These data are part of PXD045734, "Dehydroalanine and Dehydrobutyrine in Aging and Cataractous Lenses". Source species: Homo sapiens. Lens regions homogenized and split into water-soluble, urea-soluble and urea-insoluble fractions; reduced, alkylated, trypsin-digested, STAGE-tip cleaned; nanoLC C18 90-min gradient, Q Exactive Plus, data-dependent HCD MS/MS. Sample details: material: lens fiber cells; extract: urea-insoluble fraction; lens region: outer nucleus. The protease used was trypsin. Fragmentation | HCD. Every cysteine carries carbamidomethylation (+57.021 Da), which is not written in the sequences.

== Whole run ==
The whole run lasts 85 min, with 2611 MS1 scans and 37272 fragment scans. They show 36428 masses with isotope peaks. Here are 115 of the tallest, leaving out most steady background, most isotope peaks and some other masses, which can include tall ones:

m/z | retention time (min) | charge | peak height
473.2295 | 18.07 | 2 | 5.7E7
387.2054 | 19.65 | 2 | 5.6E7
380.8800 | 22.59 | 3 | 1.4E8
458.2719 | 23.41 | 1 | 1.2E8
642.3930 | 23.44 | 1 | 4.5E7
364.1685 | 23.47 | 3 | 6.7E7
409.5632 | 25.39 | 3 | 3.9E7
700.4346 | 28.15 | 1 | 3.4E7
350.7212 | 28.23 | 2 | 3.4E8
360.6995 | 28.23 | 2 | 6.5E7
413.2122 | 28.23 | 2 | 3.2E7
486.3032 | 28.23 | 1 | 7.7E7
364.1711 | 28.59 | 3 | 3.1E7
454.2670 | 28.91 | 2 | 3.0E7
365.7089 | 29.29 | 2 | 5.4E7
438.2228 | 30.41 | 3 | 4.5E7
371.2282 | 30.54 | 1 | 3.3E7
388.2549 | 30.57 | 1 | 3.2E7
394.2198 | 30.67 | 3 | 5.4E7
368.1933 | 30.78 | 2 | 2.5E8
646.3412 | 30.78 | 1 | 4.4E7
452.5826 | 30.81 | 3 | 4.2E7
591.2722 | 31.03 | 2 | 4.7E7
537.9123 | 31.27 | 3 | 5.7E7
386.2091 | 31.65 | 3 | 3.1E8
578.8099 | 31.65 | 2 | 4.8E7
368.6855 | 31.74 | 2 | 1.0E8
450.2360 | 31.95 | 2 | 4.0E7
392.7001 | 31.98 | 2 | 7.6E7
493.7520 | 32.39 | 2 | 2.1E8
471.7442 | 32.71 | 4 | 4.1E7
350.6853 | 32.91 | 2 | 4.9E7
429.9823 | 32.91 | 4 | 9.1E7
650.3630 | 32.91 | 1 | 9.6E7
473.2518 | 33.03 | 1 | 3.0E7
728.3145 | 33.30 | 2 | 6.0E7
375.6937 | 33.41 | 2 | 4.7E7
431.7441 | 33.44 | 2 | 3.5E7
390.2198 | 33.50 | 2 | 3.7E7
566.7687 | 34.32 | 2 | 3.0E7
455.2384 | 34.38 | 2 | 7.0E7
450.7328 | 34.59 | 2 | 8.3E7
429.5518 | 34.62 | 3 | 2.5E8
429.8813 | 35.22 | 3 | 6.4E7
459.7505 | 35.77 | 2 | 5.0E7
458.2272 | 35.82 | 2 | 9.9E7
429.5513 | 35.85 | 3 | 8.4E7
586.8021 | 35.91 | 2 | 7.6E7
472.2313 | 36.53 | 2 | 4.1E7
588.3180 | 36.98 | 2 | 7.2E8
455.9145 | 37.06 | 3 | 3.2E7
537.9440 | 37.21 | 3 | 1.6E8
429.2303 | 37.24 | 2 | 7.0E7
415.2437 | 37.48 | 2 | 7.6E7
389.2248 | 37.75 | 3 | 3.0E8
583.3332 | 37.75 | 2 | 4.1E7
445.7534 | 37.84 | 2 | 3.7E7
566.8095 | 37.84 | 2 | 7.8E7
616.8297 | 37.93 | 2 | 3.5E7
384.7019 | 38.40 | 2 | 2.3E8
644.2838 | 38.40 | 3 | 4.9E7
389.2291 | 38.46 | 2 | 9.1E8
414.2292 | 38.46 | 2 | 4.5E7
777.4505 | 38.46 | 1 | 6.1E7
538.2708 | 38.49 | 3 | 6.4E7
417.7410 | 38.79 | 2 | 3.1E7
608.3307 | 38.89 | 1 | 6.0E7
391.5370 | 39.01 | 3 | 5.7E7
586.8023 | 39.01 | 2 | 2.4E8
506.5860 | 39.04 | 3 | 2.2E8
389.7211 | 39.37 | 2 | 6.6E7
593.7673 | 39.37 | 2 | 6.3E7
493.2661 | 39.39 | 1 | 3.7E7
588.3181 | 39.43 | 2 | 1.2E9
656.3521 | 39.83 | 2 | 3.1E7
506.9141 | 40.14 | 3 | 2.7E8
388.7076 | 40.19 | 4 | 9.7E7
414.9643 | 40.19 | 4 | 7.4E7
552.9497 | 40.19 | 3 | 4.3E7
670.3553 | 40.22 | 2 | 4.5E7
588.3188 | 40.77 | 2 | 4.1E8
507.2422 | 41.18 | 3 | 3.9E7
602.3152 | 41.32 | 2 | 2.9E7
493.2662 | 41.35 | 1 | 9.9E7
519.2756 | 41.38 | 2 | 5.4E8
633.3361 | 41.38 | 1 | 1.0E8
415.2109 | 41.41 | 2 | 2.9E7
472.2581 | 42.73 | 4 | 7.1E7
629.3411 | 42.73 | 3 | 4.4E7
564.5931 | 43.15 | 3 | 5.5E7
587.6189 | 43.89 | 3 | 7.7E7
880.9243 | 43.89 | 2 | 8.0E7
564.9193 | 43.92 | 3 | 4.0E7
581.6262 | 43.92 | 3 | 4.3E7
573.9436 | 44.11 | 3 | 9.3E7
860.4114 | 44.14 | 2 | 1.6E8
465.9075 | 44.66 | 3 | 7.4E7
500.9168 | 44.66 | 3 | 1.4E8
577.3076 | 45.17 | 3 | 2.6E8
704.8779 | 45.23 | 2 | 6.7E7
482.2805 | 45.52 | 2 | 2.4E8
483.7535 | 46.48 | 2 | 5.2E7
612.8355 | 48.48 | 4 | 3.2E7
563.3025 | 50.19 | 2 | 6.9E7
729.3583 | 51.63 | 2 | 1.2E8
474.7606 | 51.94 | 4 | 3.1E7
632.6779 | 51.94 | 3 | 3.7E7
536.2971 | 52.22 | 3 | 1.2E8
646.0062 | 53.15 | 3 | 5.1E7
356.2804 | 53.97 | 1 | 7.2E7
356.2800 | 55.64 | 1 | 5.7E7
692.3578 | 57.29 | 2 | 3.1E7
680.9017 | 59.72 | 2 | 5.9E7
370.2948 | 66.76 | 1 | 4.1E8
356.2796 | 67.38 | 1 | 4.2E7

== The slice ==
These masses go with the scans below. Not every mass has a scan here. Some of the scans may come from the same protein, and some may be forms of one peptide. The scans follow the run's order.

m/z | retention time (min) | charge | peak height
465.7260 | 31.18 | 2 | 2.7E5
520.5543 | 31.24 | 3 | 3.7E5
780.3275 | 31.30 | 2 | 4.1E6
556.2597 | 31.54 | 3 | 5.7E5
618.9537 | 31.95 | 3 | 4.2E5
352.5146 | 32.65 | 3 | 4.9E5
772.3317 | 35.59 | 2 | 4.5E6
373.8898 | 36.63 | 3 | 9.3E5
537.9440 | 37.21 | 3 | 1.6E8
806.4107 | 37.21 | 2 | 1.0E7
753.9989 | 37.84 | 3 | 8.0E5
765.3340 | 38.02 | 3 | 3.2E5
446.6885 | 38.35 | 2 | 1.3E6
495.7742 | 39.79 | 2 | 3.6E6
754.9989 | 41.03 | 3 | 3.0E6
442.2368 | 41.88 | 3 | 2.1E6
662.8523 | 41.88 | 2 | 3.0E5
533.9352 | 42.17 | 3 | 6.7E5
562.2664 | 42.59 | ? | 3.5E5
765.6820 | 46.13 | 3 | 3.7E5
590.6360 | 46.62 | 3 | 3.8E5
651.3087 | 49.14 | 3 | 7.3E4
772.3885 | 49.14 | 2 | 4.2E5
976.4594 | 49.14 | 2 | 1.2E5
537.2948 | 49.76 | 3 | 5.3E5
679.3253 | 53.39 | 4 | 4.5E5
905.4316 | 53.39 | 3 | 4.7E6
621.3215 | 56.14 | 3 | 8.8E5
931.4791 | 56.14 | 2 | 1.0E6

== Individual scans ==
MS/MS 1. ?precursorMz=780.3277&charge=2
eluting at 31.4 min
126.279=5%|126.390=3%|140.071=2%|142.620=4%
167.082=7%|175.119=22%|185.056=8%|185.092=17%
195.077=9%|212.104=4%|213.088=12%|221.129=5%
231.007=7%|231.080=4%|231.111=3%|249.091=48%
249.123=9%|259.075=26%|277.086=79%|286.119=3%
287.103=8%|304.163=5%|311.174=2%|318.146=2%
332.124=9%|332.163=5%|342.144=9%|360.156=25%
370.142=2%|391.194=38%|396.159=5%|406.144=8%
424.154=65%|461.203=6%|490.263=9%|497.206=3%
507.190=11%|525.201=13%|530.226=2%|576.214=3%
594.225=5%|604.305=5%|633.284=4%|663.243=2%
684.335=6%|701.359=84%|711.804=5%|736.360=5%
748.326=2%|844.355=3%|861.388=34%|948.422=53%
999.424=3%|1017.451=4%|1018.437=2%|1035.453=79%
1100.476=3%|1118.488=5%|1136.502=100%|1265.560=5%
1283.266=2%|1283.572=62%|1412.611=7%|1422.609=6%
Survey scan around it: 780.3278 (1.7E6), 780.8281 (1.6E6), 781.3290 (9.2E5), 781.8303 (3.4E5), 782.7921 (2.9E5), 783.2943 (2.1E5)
Plausible peptides:
* M[+15.9949]EFTSSCPNVSER (99%)
From: Beta-crystallin A3 (CRYBA1, P05813)
Ion assignments:
175.119,y1
212.104,int PN
213.088,b2-CH4SO
221.129,int FT-CO
231.111,int FT-H2O
249.091,a2
249.123,int FT
259.075,b2-H2O
277.086,b2
304.163,y2
311.174,int PNV
360.156,b3-CH4SO
391.194,y3
396.159,a3
406.144,b3-H2O
424.154,b3
461.203,b4-CH4SO
490.263,y4
497.206,a4
507.190,b4-H2O
525.201,b4
594.225,b5-H2O
604.305,y5
633.284,y11-H2O(2+)
684.335,y6-NH3
701.359,y6
748.326,precursor-CH4SO(2+)
844.355,y7-NH3
861.388,y7
948.422,y8
1017.451,y9-H2O
1035.453,y9
1118.488,y10-H2O
1136.502,y10
1265.560,y11-H2O
1283.572,y11
1412.611,y12

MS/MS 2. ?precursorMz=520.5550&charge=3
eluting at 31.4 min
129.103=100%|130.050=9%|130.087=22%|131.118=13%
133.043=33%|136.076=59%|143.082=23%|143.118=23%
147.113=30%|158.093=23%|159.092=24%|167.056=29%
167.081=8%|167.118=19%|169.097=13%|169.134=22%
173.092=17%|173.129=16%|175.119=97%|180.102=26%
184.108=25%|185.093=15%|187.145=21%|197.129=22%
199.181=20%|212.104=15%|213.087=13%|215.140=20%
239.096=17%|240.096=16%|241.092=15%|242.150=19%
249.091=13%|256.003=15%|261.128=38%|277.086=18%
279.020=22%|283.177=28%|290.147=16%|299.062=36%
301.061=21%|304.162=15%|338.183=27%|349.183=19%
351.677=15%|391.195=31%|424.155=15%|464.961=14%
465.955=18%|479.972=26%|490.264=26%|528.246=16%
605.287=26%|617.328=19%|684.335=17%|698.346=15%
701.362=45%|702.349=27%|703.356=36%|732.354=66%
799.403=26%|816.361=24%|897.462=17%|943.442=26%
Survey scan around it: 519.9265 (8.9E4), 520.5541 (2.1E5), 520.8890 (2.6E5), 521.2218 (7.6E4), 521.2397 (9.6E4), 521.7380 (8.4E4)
The same neutral mass as scan 1, at another charge and at about the same time. The peaks in common include that scan's b2, b3, y1, y2, y3, y4 and y6.
Plausible peptides:
* M[+15.9949]EFTSSCPNVSER (99%)
From: Beta-crystallin A3 (CRYBA1, P05813)
Ion assignments:
133.043,C(cam) immonium
158.093,y1-NH3
175.119,y1
213.087,b2-CH4SO
249.091,a2
277.086,b2
304.162,y2
391.195,y3
424.155,b3
490.264,y4
684.335,y6-NH3
701.362,y6

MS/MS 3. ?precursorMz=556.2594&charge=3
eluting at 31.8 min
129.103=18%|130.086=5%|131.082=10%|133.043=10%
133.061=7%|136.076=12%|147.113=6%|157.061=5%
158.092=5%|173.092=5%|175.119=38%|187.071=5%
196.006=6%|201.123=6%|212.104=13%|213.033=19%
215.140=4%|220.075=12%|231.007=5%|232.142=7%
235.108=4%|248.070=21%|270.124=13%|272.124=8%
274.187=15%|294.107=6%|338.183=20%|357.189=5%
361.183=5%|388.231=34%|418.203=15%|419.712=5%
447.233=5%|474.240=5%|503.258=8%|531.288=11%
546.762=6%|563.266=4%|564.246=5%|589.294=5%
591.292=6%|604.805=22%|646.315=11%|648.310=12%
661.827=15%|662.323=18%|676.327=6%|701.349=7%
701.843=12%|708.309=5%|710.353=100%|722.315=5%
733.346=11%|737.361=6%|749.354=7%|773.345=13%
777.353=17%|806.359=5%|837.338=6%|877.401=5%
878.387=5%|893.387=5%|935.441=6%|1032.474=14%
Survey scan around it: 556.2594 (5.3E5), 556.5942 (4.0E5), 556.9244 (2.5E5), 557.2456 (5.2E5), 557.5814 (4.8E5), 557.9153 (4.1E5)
Plausible peptides:
* SCPNVSERSFDNVR (99%)
From: Beta-crystallin A3 (CRYBA1, P05813)
Ion assignments:
133.043,C(cam) immonium
158.092,y1-NH3
175.119,y1
212.104,int PN
220.075,a2
235.108,int SF
248.070,b2
274.187,y2
388.231,y3
447.233,y7(2+)
503.258,y4
546.762,y9-NH3(2+)
604.805,y10(2+)
661.827,y11(2+)
701.349,y12-H2O(2+)
701.843,y12-NH3(2+)
710.353,y12(2+)
737.361,y6

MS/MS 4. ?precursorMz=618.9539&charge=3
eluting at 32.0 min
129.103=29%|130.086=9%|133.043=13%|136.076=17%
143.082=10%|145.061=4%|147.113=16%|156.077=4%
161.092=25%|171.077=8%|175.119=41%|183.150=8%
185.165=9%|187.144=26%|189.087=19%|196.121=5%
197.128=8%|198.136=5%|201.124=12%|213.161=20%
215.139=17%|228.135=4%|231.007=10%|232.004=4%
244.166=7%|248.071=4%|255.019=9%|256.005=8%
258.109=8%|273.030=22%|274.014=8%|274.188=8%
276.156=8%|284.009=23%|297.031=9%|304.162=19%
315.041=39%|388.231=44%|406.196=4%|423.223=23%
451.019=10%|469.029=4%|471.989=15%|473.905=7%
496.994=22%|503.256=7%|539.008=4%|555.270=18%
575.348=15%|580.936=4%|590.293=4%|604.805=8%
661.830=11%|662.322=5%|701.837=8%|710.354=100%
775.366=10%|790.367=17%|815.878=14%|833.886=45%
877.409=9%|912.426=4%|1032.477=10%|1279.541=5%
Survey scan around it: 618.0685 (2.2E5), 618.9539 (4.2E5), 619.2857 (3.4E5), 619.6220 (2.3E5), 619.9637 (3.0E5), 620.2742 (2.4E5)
Compared with scan 3, this peptide measures about 188.08 Da heavier. The peaks in common include that scan's y1, y2, y3, y4, y10(2+), y11(2+) and y12(2+).
Plausible peptides:
* TSSCPNVSERSFDNVR (99%)
From: Beta-crystallin A3 (CRYBA1, P05813)
Ion assignments:
133.043,C(cam) immonium
161.092,a2
171.077,b2-H2O
175.119,y1
189.087,b2
248.071,int SC
258.109,b3-H2O
274.188,y2
388.231,y3
503.256,y4
555.270,y9(2+)
604.805,y10(2+)
661.830,y11(2+)
701.837,y12-NH3(2+)
710.354,y12(2+)
790.367,y13(2+)
833.886,y14(2+)
877.409,y15(2+)

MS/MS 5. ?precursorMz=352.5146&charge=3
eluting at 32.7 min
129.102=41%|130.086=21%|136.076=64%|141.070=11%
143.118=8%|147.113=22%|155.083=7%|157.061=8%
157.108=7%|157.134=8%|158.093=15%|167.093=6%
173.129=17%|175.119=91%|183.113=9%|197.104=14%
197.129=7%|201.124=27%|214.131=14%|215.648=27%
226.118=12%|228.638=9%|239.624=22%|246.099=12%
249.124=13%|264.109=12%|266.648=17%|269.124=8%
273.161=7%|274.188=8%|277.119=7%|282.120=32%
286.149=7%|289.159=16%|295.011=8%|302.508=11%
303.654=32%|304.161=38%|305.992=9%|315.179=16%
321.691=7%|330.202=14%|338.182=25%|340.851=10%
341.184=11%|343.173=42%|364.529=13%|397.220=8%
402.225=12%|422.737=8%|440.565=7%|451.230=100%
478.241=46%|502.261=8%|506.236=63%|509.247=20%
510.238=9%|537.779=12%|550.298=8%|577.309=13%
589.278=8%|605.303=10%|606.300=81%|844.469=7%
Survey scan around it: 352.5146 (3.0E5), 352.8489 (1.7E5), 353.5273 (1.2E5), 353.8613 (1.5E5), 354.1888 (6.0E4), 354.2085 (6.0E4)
Plausible peptides:
* GRQ[+0.9840]YVFER (99%)
From: Beta-crystallin B3 (CRYBB3, P26998)
Ion assignments:
136.076,Y immonium
157.108,y1-H2O
158.093,y1-NH3
175.119,y1
197.104,b2-NH3
214.131,b2
226.118,y3(2+)
249.124,int FE-CO
266.648,y4-H2O(2+)
277.119,int FE
286.149,y2-H2O
304.161,y2
315.179,a3
343.173,b3
451.230,y3
478.241,a4
506.236,b4
550.298,y4
577.309,a5
605.303,b5

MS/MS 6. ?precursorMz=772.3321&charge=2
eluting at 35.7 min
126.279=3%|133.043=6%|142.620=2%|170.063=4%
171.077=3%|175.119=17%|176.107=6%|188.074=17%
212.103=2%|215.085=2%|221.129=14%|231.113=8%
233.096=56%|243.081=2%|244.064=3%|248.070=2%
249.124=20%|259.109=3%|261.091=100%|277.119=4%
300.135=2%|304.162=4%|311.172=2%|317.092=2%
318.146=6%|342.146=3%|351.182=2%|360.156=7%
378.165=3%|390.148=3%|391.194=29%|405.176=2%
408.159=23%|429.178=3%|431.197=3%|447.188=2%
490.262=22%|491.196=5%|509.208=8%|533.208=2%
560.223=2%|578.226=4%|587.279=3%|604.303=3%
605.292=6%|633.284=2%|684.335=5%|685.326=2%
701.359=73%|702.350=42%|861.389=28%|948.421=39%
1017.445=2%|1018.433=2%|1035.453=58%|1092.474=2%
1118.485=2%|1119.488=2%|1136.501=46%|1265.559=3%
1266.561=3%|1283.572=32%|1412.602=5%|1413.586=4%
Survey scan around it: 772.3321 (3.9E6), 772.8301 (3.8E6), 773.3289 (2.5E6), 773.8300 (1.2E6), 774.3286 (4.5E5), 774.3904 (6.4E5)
Compared with scan 1, the neutral mass is about 15.99 Da lighter. Shared peaks include scan 1's y5, y6, y7, y8, y9, y10, y11 and y12. Shifted by that mass: that scan's b2 to 261.091, b3 to 408.159, b4 to 509.208.
Plausible peptides:
* MEFTSSCPNVSER (99%)
From: Beta-crystallin A3 (CRYBA1, P05813)
Ion assignments:
133.043,C(cam) immonium
175.119,y1
212.103,int PN
221.129,int FT-CO
231.113,int FT-H2O
233.096,a2
243.081,b2-H2O
248.070,int SC
249.124,int FT
259.109,int EF-H2O
261.091,b2
277.119,int EF
304.162,y2
311.172,int PNV
351.182,y6(2+)
360.156,int EFT-H2O
378.165,int EFT
390.148,b3-H2O
391.194,y3
408.159,b3
431.197,y7(2+)
490.262,y4
491.196,b4-H2O
509.208,b4
578.226,b5-H2O
587.279,y5-NH3
604.303,y5
633.284,y11-H2O(2+)
684.335,y6-NH3
701.359,y6
861.389,y7
948.421,y8
1017.445,y9-H2O
1018.433,y9-NH3
1035.453,y9
1118.485,y10-H2O
1119.488,y10-H2O 13C
1136.501,y10
1265.559,y11-H2O
1266.561,y11-H2O 13C
1283.572,y11
1412.602,y12

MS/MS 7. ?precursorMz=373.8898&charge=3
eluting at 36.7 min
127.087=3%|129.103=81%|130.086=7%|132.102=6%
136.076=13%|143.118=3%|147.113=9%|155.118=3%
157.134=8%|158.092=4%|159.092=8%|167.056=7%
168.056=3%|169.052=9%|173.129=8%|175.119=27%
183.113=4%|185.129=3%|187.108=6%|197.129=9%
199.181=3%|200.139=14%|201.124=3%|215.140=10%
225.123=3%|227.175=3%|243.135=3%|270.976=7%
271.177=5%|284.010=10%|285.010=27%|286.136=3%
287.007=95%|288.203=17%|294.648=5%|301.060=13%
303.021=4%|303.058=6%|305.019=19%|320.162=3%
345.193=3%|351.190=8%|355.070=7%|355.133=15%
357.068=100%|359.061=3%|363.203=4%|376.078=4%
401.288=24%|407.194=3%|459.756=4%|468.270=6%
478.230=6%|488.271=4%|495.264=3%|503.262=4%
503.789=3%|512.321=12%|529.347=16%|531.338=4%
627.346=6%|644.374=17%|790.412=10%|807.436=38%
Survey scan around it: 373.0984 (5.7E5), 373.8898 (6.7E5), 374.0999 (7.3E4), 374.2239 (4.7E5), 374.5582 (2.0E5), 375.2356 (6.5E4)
Plausible peptides:
* LAKYN[+0.9840]QLLR (95%)
From: Alpha-enolase (ENO1, P06733)
Ion assignments:
136.076,Y immonium
157.134,a2
158.092,y1-NH3
175.119,y1
185.129,b2
271.177,y2-NH3
288.203,y2
363.203,int AKY
401.288,y3
407.194,int KYN[+0.9840]
459.756,y7-NH3(2+)
468.270,y7(2+)
478.230,int AKYN[+0.9840]
503.789,y8(2+)
512.321,y4-NH3
529.347,y4
627.346,y5-NH3
644.374,y5
790.412,y6-NH3
807.436,y6

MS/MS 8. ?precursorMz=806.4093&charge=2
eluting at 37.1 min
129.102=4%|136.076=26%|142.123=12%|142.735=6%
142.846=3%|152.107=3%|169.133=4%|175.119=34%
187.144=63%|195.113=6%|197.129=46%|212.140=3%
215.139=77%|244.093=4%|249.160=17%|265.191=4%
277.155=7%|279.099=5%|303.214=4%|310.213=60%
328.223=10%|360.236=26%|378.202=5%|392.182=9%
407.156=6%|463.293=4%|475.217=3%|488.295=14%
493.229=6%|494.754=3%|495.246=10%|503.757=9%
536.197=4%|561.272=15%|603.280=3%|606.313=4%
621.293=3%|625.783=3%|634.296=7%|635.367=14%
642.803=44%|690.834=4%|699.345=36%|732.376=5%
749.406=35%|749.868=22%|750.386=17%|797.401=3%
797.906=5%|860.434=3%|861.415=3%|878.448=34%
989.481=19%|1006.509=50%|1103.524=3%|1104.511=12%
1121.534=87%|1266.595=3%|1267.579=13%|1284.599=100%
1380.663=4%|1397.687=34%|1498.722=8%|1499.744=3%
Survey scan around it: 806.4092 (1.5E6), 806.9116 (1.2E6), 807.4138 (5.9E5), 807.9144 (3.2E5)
Plausible peptides:
* ITIYDQENFQGKR (99%)
From: Beta-crystallin A3 (CRYBA1, P05813)
Ion assignments:
136.076,Y immonium
175.119,y1
187.144,a2
197.129,b2-H2O
215.139,b2
244.093,int DQ
249.160,int IY-CO
277.155,int IY
279.099,int YD
303.214,y2
310.213,b3-H2O
328.223,b3
360.236,y3
378.202,int TIY
392.182,int IYD
407.156,int YDQ
488.295,y4
493.229,int TIYD
494.754,y8-H2O(2+)
495.246,y8-NH3(2+)
503.757,y8(2+)
536.197,int YDQE
561.272,y9(2+)
606.313,b5
635.367,y5
642.803,y10(2+)
690.834,y11-NH3(2+)
699.345,y11(2+)
732.376,y6-NH3
749.406,y6
749.868,y12(2+)
797.401,precursor-H2O(2+)
797.906,precursor-H2O(2+) 13C
860.434,y7-H2O
861.415,y7-NH3
878.448,y7
989.481,y8-NH3
1006.509,y8
1103.524,y9-H2O
1104.511,y9-NH3
1121.534,y9
1266.595,y10-H2O
1267.579,y10-NH3
1284.599,y10
1380.663,y11-NH3
1397.687,y11
1498.722,y12

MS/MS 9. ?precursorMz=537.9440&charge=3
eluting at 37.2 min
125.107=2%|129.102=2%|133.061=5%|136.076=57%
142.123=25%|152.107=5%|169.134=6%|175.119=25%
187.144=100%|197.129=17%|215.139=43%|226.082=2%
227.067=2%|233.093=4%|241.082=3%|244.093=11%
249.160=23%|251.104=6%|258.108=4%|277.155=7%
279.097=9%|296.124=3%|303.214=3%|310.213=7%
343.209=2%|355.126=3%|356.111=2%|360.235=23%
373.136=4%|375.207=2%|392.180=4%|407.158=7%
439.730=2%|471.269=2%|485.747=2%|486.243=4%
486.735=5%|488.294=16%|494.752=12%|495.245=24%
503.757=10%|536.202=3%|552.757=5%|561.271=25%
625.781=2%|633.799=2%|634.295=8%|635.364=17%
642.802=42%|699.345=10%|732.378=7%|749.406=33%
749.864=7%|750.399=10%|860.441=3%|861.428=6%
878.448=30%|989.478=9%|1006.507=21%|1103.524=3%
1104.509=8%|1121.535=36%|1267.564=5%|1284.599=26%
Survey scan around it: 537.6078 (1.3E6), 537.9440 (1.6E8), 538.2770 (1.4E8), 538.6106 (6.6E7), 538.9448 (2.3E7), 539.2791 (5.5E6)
The same neutral mass as scan 8, in a different charge state and at about the same time. Recurring here: scan 8's y8, y8(2+), y9, y9(2+), y10, y10(2+), y11(2+) and y12(2+).
Plausible peptides:
* ITIYDQENFQGKR (99%)
From: Beta-crystallin A3 (CRYBA1, P05813)
Ion assignments:
136.076,Y immonium
175.119,y1
187.144,a2
197.129,b2-H2O
215.139,b2
244.093,int DQ
249.160,int IY-CO
251.104,int YD-CO
258.108,int QE
277.155,int IY
279.097,int YD
303.214,y2
310.213,b3-H2O
343.209,y3-NH3
355.126,int DQE-H2O
360.235,y3
373.136,int DQE
375.207,y6(2+)
392.180,int IYD
407.158,int YDQ
439.730,y7(2+)
471.269,y4-NH3
488.294,y4
494.752,y8-H2O(2+)
495.245,y8-NH3(2+)
503.757,y8(2+)
536.202,int YDQE
552.757,y9-NH3(2+)
561.271,y9(2+)
633.799,y10-H2O(2+)
634.295,y10-NH3(2+)
635.364,y5
642.802,y10(2+)
699.345,y11(2+)
732.378,y6-NH3
749.406,y6
749.864,y12(2+)
860.441,y7-H2O
861.428,y7-NH3
878.448,y7
989.478,y8-NH3
1006.507,y8
1103.524,y9-H2O
1104.509,y9-NH3
1121.535,y9
1267.564,y10-NH3
1284.599,y10

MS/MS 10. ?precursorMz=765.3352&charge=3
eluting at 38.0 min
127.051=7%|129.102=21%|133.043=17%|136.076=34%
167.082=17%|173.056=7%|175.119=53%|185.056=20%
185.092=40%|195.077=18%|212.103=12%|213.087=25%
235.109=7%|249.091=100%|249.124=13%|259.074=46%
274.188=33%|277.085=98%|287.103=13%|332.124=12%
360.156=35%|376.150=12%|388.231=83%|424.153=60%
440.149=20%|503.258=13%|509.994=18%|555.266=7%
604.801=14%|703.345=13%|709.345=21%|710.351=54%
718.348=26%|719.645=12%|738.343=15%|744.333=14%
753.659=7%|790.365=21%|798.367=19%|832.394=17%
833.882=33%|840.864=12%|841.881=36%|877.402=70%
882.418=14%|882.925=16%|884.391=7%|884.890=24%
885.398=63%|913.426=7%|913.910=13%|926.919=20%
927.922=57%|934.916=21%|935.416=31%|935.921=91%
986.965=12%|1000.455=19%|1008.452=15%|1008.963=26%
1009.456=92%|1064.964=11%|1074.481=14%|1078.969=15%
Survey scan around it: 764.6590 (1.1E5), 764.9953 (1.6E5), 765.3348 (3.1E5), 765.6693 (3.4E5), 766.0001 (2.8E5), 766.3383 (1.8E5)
Relative to scan 2, this peptide measures about 734.34 Da heavier. Shared peaks include that scan's b2, b3 and y1.
Plausible peptides:
* M[+15.9949]EFTSSCP[+15.9949]NVSERSFDNVR (65%)
From: Beta-crystallin A3 (CRYBA1, P05813), if the peptide is right
Ion assignments:
133.043,C(cam) immonium
175.119,y1
213.087,b2-CH4SO
235.109,int SF
249.091,a2
249.124,int FT
259.074,b2-H2O
274.188,y2
277.085,b2
360.156,b3-CH4SO
388.231,y3
424.153,b3
503.258,y4
555.266,y9(2+)
604.801,y10(2+)
709.345,y12-H2O(2+)
718.348,y12(2+)
798.367,y13(2+)
841.881,y14(2+)
885.398,y15(2+)
926.919,y16-H2O(2+)
935.921,y16(2+)
1000.455,y17-H2O(2+)
1009.456,y17(2+)
1064.964,y18-H2O(2+)

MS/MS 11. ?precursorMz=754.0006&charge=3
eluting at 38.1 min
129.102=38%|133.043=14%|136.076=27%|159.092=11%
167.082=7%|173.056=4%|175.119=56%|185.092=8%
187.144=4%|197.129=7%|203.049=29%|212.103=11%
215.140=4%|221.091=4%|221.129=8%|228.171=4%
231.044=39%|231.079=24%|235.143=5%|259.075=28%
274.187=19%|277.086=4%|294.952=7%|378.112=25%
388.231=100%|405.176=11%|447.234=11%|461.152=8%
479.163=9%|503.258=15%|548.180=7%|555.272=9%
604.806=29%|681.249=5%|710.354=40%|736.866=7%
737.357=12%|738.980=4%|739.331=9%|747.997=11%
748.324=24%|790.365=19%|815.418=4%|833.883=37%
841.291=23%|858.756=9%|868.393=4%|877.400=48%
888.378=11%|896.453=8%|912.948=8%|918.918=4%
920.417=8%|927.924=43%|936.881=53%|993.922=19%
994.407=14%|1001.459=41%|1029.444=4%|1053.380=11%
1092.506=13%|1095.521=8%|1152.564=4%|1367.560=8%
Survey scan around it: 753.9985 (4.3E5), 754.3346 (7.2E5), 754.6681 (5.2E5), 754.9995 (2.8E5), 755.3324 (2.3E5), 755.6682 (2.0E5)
Relative to scan 4, this peptide measures about 405.14 Da heavier. Shared peaks include scan 4's y3, y4, y9(2+), y10(2+), y12(2+), y13(2+), y14(2+) and y15(2+).
Plausible peptides:
* M[+15.9949]E[-18.0106]FTSSCPNVSERSFDNVR (90%)
From: Beta-crystallin A3 (CRYBA1, P05813)
Ion assignments:
133.043,C(cam) immonium
175.119,y1
212.103,int PN
231.079,a2
259.075,b2
274.187,y2
388.231,y3
447.234,y7(2+)
503.258,y4
555.272,y9(2+)
604.806,y10(2+)
681.249,b6
710.354,y12(2+)
737.357,y6
747.997,precursor-H2O(3+)
748.324,precursor-NH3(3+)
790.365,y13(2+)
833.883,y14(2+)
841.291,b7
868.393,y15-H2O(2+)
877.400,y15(2+)
918.918,y16-H2O(2+)
927.924,y16(2+)
936.881,b16(2+)
1001.459,y17(2+)
1092.506,y9-NH3

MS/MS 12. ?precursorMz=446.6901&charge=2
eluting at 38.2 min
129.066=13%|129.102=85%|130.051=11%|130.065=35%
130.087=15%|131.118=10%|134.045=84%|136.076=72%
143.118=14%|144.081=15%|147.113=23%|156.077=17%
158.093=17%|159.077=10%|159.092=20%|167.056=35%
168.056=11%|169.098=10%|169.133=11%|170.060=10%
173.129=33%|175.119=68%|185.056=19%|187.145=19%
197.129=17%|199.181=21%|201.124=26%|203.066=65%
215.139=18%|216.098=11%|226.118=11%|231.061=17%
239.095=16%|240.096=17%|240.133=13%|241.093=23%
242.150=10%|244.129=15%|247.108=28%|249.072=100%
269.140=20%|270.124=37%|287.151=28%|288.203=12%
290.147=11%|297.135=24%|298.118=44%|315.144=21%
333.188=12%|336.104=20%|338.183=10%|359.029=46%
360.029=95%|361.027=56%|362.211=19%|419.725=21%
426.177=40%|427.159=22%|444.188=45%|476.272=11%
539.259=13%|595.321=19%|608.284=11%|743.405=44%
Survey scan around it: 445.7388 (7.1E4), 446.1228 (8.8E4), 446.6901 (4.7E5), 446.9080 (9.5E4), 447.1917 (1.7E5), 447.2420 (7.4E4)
Plausible peptides:
* QWEISDD (98%)
From: Beta-crystallin A3 (CRYBA1, P05813)
Ion assignments:
134.045,y1
159.092,W immonium
231.061,y2-H2O
249.072,y2
287.151,a2
297.135,b2-H2O
298.118,b2-NH3
315.144,b2
336.104,y3
426.177,b3-H2O
427.159,b3-NH3
444.188,b3
539.259,b4-H2O

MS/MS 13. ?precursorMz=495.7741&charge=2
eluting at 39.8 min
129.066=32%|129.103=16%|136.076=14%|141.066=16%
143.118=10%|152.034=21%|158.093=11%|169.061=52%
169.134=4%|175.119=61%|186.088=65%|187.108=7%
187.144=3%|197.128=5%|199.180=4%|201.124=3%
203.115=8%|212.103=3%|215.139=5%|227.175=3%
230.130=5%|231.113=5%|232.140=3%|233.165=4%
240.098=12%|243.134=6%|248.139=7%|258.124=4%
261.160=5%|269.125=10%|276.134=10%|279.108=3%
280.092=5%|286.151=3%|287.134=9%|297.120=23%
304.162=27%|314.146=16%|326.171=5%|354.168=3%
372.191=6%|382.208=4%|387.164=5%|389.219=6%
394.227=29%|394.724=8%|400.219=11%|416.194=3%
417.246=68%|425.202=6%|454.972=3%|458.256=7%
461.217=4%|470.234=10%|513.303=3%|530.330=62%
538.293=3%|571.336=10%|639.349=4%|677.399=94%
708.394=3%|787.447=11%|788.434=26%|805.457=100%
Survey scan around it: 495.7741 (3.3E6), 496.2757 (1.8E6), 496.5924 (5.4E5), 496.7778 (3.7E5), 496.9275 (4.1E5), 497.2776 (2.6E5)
Plausible peptides:
* GQQFILER (99%)
From: Beta-crystallin A3 (CRYBA1, P05813)
Ion assignments:
158.093,a2
169.061,b2-NH3
175.119,y1
186.088,b2
199.180,int IL-CO
215.139,int LE-CO
227.175,int IL
233.165,int FI-CO
243.134,int LE
248.139,int QF-CO
261.160,int FI
276.134,int QF
286.151,a3
287.134,y2-NH3
297.120,b3-NH3
304.162,y2
314.146,b3
389.219,int QFI
394.227,y6-H2O(2+)
400.219,y3-NH3
417.246,y3
458.256,y7-H2O(2+)
461.217,b4
513.303,y4-NH3
530.330,y4
677.399,y5
787.447,y6-H2O
788.434,y6-NH3
805.457,y6

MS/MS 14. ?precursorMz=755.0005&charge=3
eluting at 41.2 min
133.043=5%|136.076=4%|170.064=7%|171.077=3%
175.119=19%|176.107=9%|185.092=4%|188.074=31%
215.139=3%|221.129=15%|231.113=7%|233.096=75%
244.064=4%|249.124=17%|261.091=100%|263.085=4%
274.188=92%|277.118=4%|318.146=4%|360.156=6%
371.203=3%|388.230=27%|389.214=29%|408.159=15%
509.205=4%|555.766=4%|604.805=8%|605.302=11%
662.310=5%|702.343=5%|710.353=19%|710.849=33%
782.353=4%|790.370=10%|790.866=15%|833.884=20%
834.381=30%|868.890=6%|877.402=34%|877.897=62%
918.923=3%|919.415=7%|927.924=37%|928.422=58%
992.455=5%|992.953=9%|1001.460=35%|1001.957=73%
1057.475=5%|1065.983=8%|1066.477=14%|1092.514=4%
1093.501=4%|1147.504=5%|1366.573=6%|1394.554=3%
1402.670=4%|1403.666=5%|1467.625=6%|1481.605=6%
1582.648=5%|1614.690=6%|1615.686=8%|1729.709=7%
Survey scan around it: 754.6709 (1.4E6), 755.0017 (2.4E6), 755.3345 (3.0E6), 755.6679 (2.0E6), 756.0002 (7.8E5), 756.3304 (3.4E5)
Relative to scan 6, the neutral mass is about 719.33 Da heavier. Recurring here: that scan's b2, b3, b4 and y1. Shifted by that mass, divided by the ion's charge: scan 6's y6(2+) to 710.849 (y12(2+) here), y7(2+) to 790.866 (y13(2+) here).
Plausible peptides:
* MEFTSSCPNVSERSFDN[+0.9840]VR (95%)
From: Beta-crystallin A3 (CRYBA1, P05813)
Ion assignments:
133.043,C(cam) immonium
175.119,y1
221.129,int FT-CO
231.113,int FT-H2O
233.096,a2
249.124,int FT
261.091,b2
274.188,y2
277.118,int EF
389.214,y3
408.159,b3
509.205,b4
555.766,y9(2+)
605.302,y10(2+)
662.310,y11(2+)
702.343,y12-NH3(2+)
710.849,y12(2+)
782.353,y13-NH3(2+)
790.866,y13(2+)
834.381,y14(2+)
868.890,y15-H2O(2+)
877.897,y15(2+)
919.415,y16-H2O(2+)
928.422,y16(2+)
992.953,y17-H2O(2+)
1001.957,y17(2+)
1057.475,y18-H2O(2+)
1066.477,y18(2+)
1092.514,y9-H2O
1093.501,y9-NH3
1402.670,y12-H2O
1403.666,y12-NH3

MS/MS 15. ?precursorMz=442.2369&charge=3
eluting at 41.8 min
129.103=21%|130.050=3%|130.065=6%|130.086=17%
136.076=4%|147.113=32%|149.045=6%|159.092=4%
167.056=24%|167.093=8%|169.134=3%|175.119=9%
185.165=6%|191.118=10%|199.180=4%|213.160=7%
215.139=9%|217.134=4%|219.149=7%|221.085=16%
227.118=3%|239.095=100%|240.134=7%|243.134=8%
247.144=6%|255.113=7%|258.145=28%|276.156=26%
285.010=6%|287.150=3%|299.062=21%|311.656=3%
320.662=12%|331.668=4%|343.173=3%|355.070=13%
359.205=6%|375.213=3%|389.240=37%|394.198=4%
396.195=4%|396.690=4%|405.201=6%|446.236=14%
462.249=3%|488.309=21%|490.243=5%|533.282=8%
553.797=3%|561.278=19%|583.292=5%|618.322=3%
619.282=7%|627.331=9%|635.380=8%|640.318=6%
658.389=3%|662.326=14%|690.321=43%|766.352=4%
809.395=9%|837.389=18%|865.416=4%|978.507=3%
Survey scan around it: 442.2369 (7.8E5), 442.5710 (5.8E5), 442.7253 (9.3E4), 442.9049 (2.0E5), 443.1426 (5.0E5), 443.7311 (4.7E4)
Plausible peptides:
* AFRGEQ[+0.9840]FVLEK (99%)
From: Beta-crystallin B3 (CRYBB3, P26998)
Ion assignments:
129.103,y1-H2O
130.086,y1-NH3
147.113,y1
191.118,a2
258.145,y2-H2O
276.156,y2
343.173,int RGE
375.213,b3
389.240,y3
488.309,y4
490.243,int FRGE
533.282,a5
553.797,y9(2+)
561.278,b5
618.322,y10-H2O(2+)
627.331,y10(2+)
635.380,y5
662.326,a6
690.321,b6
809.395,a7
837.389,b7

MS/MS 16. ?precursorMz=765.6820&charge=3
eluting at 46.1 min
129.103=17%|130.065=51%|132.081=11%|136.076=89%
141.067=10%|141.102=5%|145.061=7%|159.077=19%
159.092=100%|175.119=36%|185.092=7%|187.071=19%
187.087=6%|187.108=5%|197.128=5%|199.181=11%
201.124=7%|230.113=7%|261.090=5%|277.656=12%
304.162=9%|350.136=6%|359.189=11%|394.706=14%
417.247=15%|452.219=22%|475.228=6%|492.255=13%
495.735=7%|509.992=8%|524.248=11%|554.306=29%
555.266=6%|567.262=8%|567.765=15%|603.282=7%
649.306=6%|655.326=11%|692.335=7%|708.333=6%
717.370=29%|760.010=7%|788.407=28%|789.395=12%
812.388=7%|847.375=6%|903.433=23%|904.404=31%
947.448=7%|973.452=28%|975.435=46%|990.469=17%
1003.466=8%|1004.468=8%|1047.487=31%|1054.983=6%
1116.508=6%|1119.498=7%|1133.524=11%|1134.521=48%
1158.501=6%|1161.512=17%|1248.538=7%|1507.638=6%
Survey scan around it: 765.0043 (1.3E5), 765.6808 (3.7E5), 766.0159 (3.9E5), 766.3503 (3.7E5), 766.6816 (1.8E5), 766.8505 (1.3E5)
Plausible peptides:
* GEYPRWDAWSGSN[+0.9840]AYHIER (99%)
From: Beta-crystallin A3 (CRYBA1, P05813)
Ion assignments:
136.076,Y immonium
145.061,int SG
159.077,a2
159.092,W immonium
175.119,y1
187.071,b2
277.656,y4(2+)
304.162,y2
350.136,b3
359.189,y5(2+)
394.706,y6(2+)
417.247,y3
452.219,y7(2+)
495.735,y8(2+)
524.248,y9(2+)
554.306,y4
555.266,int PRWD
567.765,y10(2+)
649.306,y16(3+)
717.370,y5
760.010,precursor-NH3(3+)
788.407,y6
812.388,int PRWDAW
903.433,y7
904.404,b7
973.452,y16(2+)
975.435,b8
990.469,y8
1047.487,y9
1054.983,y17(2+)
1116.508,y10-H2O
1119.498,y18(2+)
1133.524,a9
1134.521,y10
1161.512,b9
1248.538,b10
1507.638,b13

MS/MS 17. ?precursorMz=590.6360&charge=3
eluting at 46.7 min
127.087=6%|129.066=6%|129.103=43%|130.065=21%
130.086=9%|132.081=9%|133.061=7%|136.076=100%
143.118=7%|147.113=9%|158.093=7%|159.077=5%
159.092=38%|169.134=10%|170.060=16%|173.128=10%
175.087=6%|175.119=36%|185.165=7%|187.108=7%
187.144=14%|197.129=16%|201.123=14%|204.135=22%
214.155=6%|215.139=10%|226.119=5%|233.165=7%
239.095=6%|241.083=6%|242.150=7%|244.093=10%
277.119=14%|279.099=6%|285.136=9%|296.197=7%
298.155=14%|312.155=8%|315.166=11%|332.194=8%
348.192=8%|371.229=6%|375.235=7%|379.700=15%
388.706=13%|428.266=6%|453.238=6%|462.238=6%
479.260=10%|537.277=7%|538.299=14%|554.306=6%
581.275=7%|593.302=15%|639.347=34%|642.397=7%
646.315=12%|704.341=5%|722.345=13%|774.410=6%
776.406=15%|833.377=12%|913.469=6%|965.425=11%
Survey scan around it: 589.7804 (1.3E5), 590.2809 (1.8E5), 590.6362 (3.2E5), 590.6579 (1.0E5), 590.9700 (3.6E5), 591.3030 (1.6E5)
Plausible peptides:
* WKITIYDQENFQGK (99%)
From: Beta-crystallin A3 (CRYBA1, P05813)
Ion assignments:
129.103,y1-H2O
130.086,y1-NH3
136.076,Y immonium
147.113,y1
158.093,b2(2+)
159.092,W immonium
187.108,y2-NH3
204.135,y2
298.155,b2-NH3
315.166,y3-NH3
332.194,y3
428.266,b3
462.238,y4-NH3
479.260,y4
593.302,y5
642.397,b5
646.315,b10(2+)
704.341,y6-H2O
722.345,y6
833.377,y7-NH3
965.425,y8

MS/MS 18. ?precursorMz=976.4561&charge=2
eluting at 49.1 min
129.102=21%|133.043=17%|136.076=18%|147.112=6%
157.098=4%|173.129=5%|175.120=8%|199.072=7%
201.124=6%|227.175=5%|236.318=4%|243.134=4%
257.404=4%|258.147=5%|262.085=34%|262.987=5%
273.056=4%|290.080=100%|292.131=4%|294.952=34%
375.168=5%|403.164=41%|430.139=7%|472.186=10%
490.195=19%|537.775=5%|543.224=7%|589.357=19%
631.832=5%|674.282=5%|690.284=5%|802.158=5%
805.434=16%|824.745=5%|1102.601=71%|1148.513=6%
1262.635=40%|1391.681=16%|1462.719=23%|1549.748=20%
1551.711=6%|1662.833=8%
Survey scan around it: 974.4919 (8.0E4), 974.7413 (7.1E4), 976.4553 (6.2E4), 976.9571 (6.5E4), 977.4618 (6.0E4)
Plausible peptides:
* CELSAECPSLTDSLLEK (99%)
From: Beta-crystallin B3 (CRYBB3, P26998)
Ion assignments:
129.102,y1-H2O
133.043,a1
147.112,y1
173.129,int LS-CO
201.124,int LS
227.175,int LL
243.134,int EL
258.147,y2-H2O
262.085,a2
290.080,b2
375.168,a3
403.164,b3
472.186,b4-H2O
490.195,b4
543.224,b5-H2O
589.357,y5
690.284,b6
805.434,y7
1102.601,y10
1262.635,y11
1391.681,y12
1462.719,y13
1549.748,y14
1662.833,y15

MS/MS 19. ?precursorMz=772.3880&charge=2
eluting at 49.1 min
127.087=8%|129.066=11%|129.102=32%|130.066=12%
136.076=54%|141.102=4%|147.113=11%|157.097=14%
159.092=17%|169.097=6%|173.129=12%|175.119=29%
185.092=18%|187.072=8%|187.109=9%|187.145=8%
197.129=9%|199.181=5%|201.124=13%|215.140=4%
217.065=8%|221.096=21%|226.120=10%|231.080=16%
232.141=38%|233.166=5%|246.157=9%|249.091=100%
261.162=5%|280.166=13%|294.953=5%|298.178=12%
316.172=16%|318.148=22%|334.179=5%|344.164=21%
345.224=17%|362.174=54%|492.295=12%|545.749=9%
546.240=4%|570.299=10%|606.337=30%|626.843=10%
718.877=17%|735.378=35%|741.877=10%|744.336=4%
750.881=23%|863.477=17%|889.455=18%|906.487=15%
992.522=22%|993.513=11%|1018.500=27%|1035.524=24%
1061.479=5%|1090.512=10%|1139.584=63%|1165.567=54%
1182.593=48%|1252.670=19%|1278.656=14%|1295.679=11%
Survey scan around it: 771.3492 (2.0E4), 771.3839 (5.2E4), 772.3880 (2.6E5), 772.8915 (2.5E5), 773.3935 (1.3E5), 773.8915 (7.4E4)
Plausible peptides:
* M[+15.9949]TIFEK[+43.0058]ENFIGR (90%)
From: Beta-crystallin A3 (CRYBA1, P05813)
Ion assignments:
175.119,y1
185.092,b2-CH4SO
187.145,int TI-CO
197.129,int TI-H2O
215.140,int TI
221.096,a2
231.080,b2-H2O
232.141,y2
233.166,int IF-CO
249.091,b2
261.162,int IF
298.178,b3-CH4SO
334.179,a3
344.164,b3-H2O
345.224,y3
362.174,b3
492.295,y4
606.337,y5
735.378,y6
889.455,y7-NH3
906.487,y7
1018.500,y8-NH3
1035.524,y8
1165.567,y9-NH3
1182.593,y9
1278.656,y10-NH3
1295.679,y10

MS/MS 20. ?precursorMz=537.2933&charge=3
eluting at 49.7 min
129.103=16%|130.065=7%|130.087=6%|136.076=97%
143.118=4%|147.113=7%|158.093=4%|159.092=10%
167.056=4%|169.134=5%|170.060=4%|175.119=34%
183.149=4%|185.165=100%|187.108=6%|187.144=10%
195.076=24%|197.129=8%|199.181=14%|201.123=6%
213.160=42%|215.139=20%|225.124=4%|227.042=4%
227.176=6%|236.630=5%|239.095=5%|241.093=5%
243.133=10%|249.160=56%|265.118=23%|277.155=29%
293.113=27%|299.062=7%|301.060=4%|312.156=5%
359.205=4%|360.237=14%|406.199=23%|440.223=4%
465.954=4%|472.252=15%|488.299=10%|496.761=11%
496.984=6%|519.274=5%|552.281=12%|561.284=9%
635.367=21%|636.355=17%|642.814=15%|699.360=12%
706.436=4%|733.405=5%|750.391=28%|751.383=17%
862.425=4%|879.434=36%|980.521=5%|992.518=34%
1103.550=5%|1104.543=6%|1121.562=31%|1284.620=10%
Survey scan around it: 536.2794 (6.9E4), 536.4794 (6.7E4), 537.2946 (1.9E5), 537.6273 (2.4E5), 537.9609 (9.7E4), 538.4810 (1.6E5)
Plausible peptides:
* VILYELEN[+0.9840]FQGKR (95%)
From: Beta-crystallin B3 (CRYBB3, P26998)
Ion assignments:
136.076,Y immonium
158.093,y1-NH3
175.119,y1
185.165,a2
199.181,int IL-CO
213.160,b2
215.139,int EL-CO
225.124,int EL-H2O
227.176,int IL
243.133,int EL
249.160,int LY-CO
265.118,int YE-CO
277.155,int LY
293.113,int YE
360.237,y3
406.199,int LYE
440.223,y7(2+)
488.299,y4
496.761,y8(2+)
552.281,y9-H2O(2+)
561.284,y9(2+)
635.367,y5
642.814,y10(2+)
699.360,y11(2+)
750.391,y6
879.434,y7
992.518,y8
1103.550,y9-H2O
1121.562,y9
1284.620,y10

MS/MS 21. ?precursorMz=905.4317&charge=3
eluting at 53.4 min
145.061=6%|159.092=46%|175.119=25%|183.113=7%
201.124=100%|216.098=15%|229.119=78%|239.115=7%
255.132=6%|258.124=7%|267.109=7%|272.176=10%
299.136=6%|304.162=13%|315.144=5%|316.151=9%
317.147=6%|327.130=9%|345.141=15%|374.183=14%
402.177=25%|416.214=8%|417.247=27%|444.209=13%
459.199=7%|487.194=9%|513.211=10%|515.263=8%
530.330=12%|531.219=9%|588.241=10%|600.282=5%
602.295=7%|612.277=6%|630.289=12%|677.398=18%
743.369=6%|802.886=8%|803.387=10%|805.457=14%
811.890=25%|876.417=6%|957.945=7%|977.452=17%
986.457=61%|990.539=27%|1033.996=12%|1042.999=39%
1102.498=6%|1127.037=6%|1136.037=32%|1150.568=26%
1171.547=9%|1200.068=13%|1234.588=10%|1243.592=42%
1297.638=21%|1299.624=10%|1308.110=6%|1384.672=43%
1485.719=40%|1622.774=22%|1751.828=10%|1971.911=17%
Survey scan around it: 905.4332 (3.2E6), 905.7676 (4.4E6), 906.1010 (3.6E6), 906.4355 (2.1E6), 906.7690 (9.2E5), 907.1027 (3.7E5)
Against scan 13, this peptide measures about 1723.74 Da heavier. Shared peaks include scan 13's y1, y2, y3, y4, y5 and y6.
Plausible peptides:
* VESGAWIGYEHTSFCGQQFILER (99%)
From: Beta-crystallin A3 (CRYBA1, P05813)
Ion assignments:
145.061,int SG
159.092,W immonium
175.119,y1
201.124,a2
216.098,int SGA
229.119,b2
239.115,int HT
258.124,int AW
267.109,int EH
304.162,y2
315.144,int GAW
316.151,b3
345.141,int ESGA
402.177,int SGAW
416.214,a5
417.247,y3
444.209,b5
487.194,int GYEH
530.330,y4
531.219,int YEHT
602.295,a6
612.277,b6-H2O
630.289,b6
677.398,y5
743.369,b7
802.886,y13-H2O(2+)
803.387,y13-H2O(2+) 13C
805.457,y6
811.890,y13(2+)
876.417,y14(2+)
957.945,y15(2+)
977.452,y16-H2O(2+)
986.457,y16(2+)
990.539,y8
1033.996,y17-H2O(2+)
1042.999,y17(2+)
1127.037,y18-H2O(2+)
1136.037,y18(2+)
1150.568,y9
1171.547,y19(2+)
1200.068,y20(2+)
1234.588,y21-H2O(2+)
1243.592,y21(2+)
1297.638,y10
1308.110,y22(2+)
1384.672,y11
1485.719,y12
1622.774,y13
1751.828,y14
1971.911,y16

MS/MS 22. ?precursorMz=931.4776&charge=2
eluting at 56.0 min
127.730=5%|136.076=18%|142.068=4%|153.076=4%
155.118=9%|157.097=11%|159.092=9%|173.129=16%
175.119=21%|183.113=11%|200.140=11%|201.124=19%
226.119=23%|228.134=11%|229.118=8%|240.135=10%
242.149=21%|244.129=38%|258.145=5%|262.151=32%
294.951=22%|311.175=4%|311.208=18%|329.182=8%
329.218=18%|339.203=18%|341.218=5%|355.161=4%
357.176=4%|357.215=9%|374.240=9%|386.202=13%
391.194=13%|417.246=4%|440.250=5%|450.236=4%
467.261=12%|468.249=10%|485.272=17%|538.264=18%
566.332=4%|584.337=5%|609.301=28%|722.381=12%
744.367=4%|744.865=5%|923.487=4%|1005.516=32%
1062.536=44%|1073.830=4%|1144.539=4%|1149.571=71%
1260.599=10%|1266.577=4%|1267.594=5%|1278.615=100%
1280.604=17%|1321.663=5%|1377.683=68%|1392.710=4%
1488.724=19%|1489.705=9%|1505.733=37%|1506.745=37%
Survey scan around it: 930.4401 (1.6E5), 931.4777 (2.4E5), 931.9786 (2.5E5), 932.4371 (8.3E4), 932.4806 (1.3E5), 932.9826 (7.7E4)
Plausible peptides:
* VGSIQVESGPWLAFESR (99%)
From: Beta-crystallin B3 (CRYBB3, P26998)
Ion assignments:
157.097,b2
159.092,W immonium
173.129,int SI-CO
175.119,y1
183.113,int SI-H2O
200.140,int QV-CO
201.124,int SI
226.119,b3-H2O
228.134,int QV
229.118,int VE
240.135,int GSI-H2O
242.149,int IQ
244.129,b3
258.145,int GSI
262.151,y2
329.182,int SIQ
329.218,a4
339.203,b4-H2O
341.218,int IQV
357.176,int QVE
357.215,b4
386.202,int GSIQ
391.194,y3
467.261,b5-H2O
468.249,b5-NH3
485.272,b5
538.264,y4
566.332,b6-H2O
584.337,b6
609.301,y5
722.381,y6
744.367,y13-H2O(2+)
744.865,y13-NH3(2+)
1005.516,y8
1062.536,y9
1149.571,y10
1260.599,y11-H2O
1278.615,y11
1377.683,y12
1488.724,y13-NH3
1505.733,y13
1506.745,y13 13C

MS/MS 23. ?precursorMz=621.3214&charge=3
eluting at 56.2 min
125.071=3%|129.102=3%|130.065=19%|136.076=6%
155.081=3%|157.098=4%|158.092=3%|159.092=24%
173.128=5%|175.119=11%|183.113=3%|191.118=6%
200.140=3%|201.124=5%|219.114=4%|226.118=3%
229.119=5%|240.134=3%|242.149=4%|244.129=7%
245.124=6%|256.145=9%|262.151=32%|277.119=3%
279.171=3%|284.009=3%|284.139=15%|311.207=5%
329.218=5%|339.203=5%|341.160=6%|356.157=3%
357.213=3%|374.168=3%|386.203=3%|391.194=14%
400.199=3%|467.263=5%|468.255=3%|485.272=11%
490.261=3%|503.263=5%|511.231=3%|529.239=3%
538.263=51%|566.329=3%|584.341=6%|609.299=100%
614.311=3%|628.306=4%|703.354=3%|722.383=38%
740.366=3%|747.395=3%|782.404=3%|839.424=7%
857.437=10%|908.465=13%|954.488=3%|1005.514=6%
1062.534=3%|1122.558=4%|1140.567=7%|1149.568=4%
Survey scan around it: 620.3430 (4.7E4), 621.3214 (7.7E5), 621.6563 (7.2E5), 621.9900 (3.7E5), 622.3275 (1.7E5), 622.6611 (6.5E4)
The same neutral mass as scan 22, at another charge and at about the same time. Recurring here: that scan's y2, y3, y4, y5, y6, y8, y9 and y10.
Plausible peptides:
* VGSIQVESGPWLAFESR (99%)
From: Beta-crystallin B3 (CRYBB3, P26998)
Ion assignments:
129.102,a2
155.081,int GP
157.098,b2
158.092,y1-NH3
159.092,W immonium
173.128,int SI-CO
175.119,y1
183.113,int SI-H2O
191.118,int AF-CO
201.124,int SI
219.114,int AF
226.118,b3-H2O
229.119,int VE
242.149,int IQ
244.129,b3
245.124,y2-NH3
256.145,int PW-CO
262.151,y2
277.119,int FE
284.139,int PW
329.218,a4
339.203,b4-H2O
341.160,int GPW
357.213,b4
374.168,y3-NH3
386.203,int GSIQ
391.194,y3
467.263,b5-H2O
485.272,b5
503.263,y8(2+)
538.263,y4
566.329,b6-H2O
584.341,b6
609.299,y5
722.383,y6
782.404,b8-H2O
839.424,b9-H2O
857.437,b9
908.465,y7
954.488,b10
1005.514,y8
1062.534,y9
1122.558,b11-H2O
1140.567,b11
1149.568,y10

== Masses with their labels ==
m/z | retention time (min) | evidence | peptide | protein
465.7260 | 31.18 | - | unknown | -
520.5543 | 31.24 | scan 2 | M[+15.9949]EFTSSCPNVSER | CRYBA1
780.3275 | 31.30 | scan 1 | M[+15.9949]EFTSSCPNVSER | CRYBA1
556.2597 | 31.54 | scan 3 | SCPNVSERSFDNVR | CRYBA1
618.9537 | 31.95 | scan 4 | TSSCPNVSERSFDNVR | CRYBA1
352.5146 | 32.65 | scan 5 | GRQ[+0.9840]YVFER | CRYBB3
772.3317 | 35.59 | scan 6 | MEFTSSCPNVSER | CRYBA1
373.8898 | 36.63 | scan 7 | LAKYN[+0.9840]QLLR | ENO1
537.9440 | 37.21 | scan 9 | ITIYDQENFQGKR | CRYBA1
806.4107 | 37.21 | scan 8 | ITIYDQENFQGKR | CRYBA1
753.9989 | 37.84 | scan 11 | M[+15.9949]E[-18.0106]FTSSCPNVSERSFDNVR | CRYBA1
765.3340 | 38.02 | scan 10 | M[+15.9949]EFTSSCP[+15.9949]NVSERSFDNVR (uncertain) | CRYBA1, if the peptide is right
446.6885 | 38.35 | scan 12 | QWEISDD | CRYBA1
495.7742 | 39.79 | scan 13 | GQQFILER | CRYBA1
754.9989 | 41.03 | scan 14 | MEFTSSCPNVSERSFDN[+0.9840]VR | CRYBA1
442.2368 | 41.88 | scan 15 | AFRGEQ[+0.9840]FVLEK | CRYBB3
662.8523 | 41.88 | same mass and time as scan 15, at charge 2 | AFRGEQ[+0.9840]FVLEK | CRYBB3
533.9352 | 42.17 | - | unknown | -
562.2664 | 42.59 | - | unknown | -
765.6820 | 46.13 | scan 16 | GEYPRWDAWSGSN[+0.9840]AYHIER | CRYBA1
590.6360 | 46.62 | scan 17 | WKITIYDQENFQGK | CRYBA1
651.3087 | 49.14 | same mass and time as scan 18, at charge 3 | CELSAECPSLTDSLLEK | CRYBB3
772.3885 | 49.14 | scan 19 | M[+15.9949]TIFEK[+43.0058]ENFIGR | CRYBA1
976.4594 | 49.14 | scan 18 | CELSAECPSLTDSLLEK | CRYBB3
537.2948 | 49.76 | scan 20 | VILYELEN[+0.9840]FQGKR | CRYBB3
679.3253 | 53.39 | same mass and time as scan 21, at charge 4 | VESGAWIGYEHTSFCGQQFILER | CRYBA1
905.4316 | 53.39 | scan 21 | VESGAWIGYEHTSFCGQQFILER | CRYBA1
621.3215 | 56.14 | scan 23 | VGSIQVESGPWLAFESR | CRYBB3
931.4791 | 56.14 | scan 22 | VGSIQVESGPWLAFESR | CRYBB3

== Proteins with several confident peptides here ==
- Scans 1, 2, 3, 4, 6, 8, 9, 11, 12, 13, 14, 16, 17, 19 and 21: 11 peptides of Beta-crystallin A3 (CRYBA1, P05813). These scans cover residues 31-64, 68-109 and 126-144 of its 215 residues. Scan 10 may belong here too.
- Scans 5, 15, 18, 20, 22 and 23: 5 peptides of Beta-crystallin B3 (CRYBB3, P26998). These scans cover residues 26-83 and 168-175 of its 211 residues.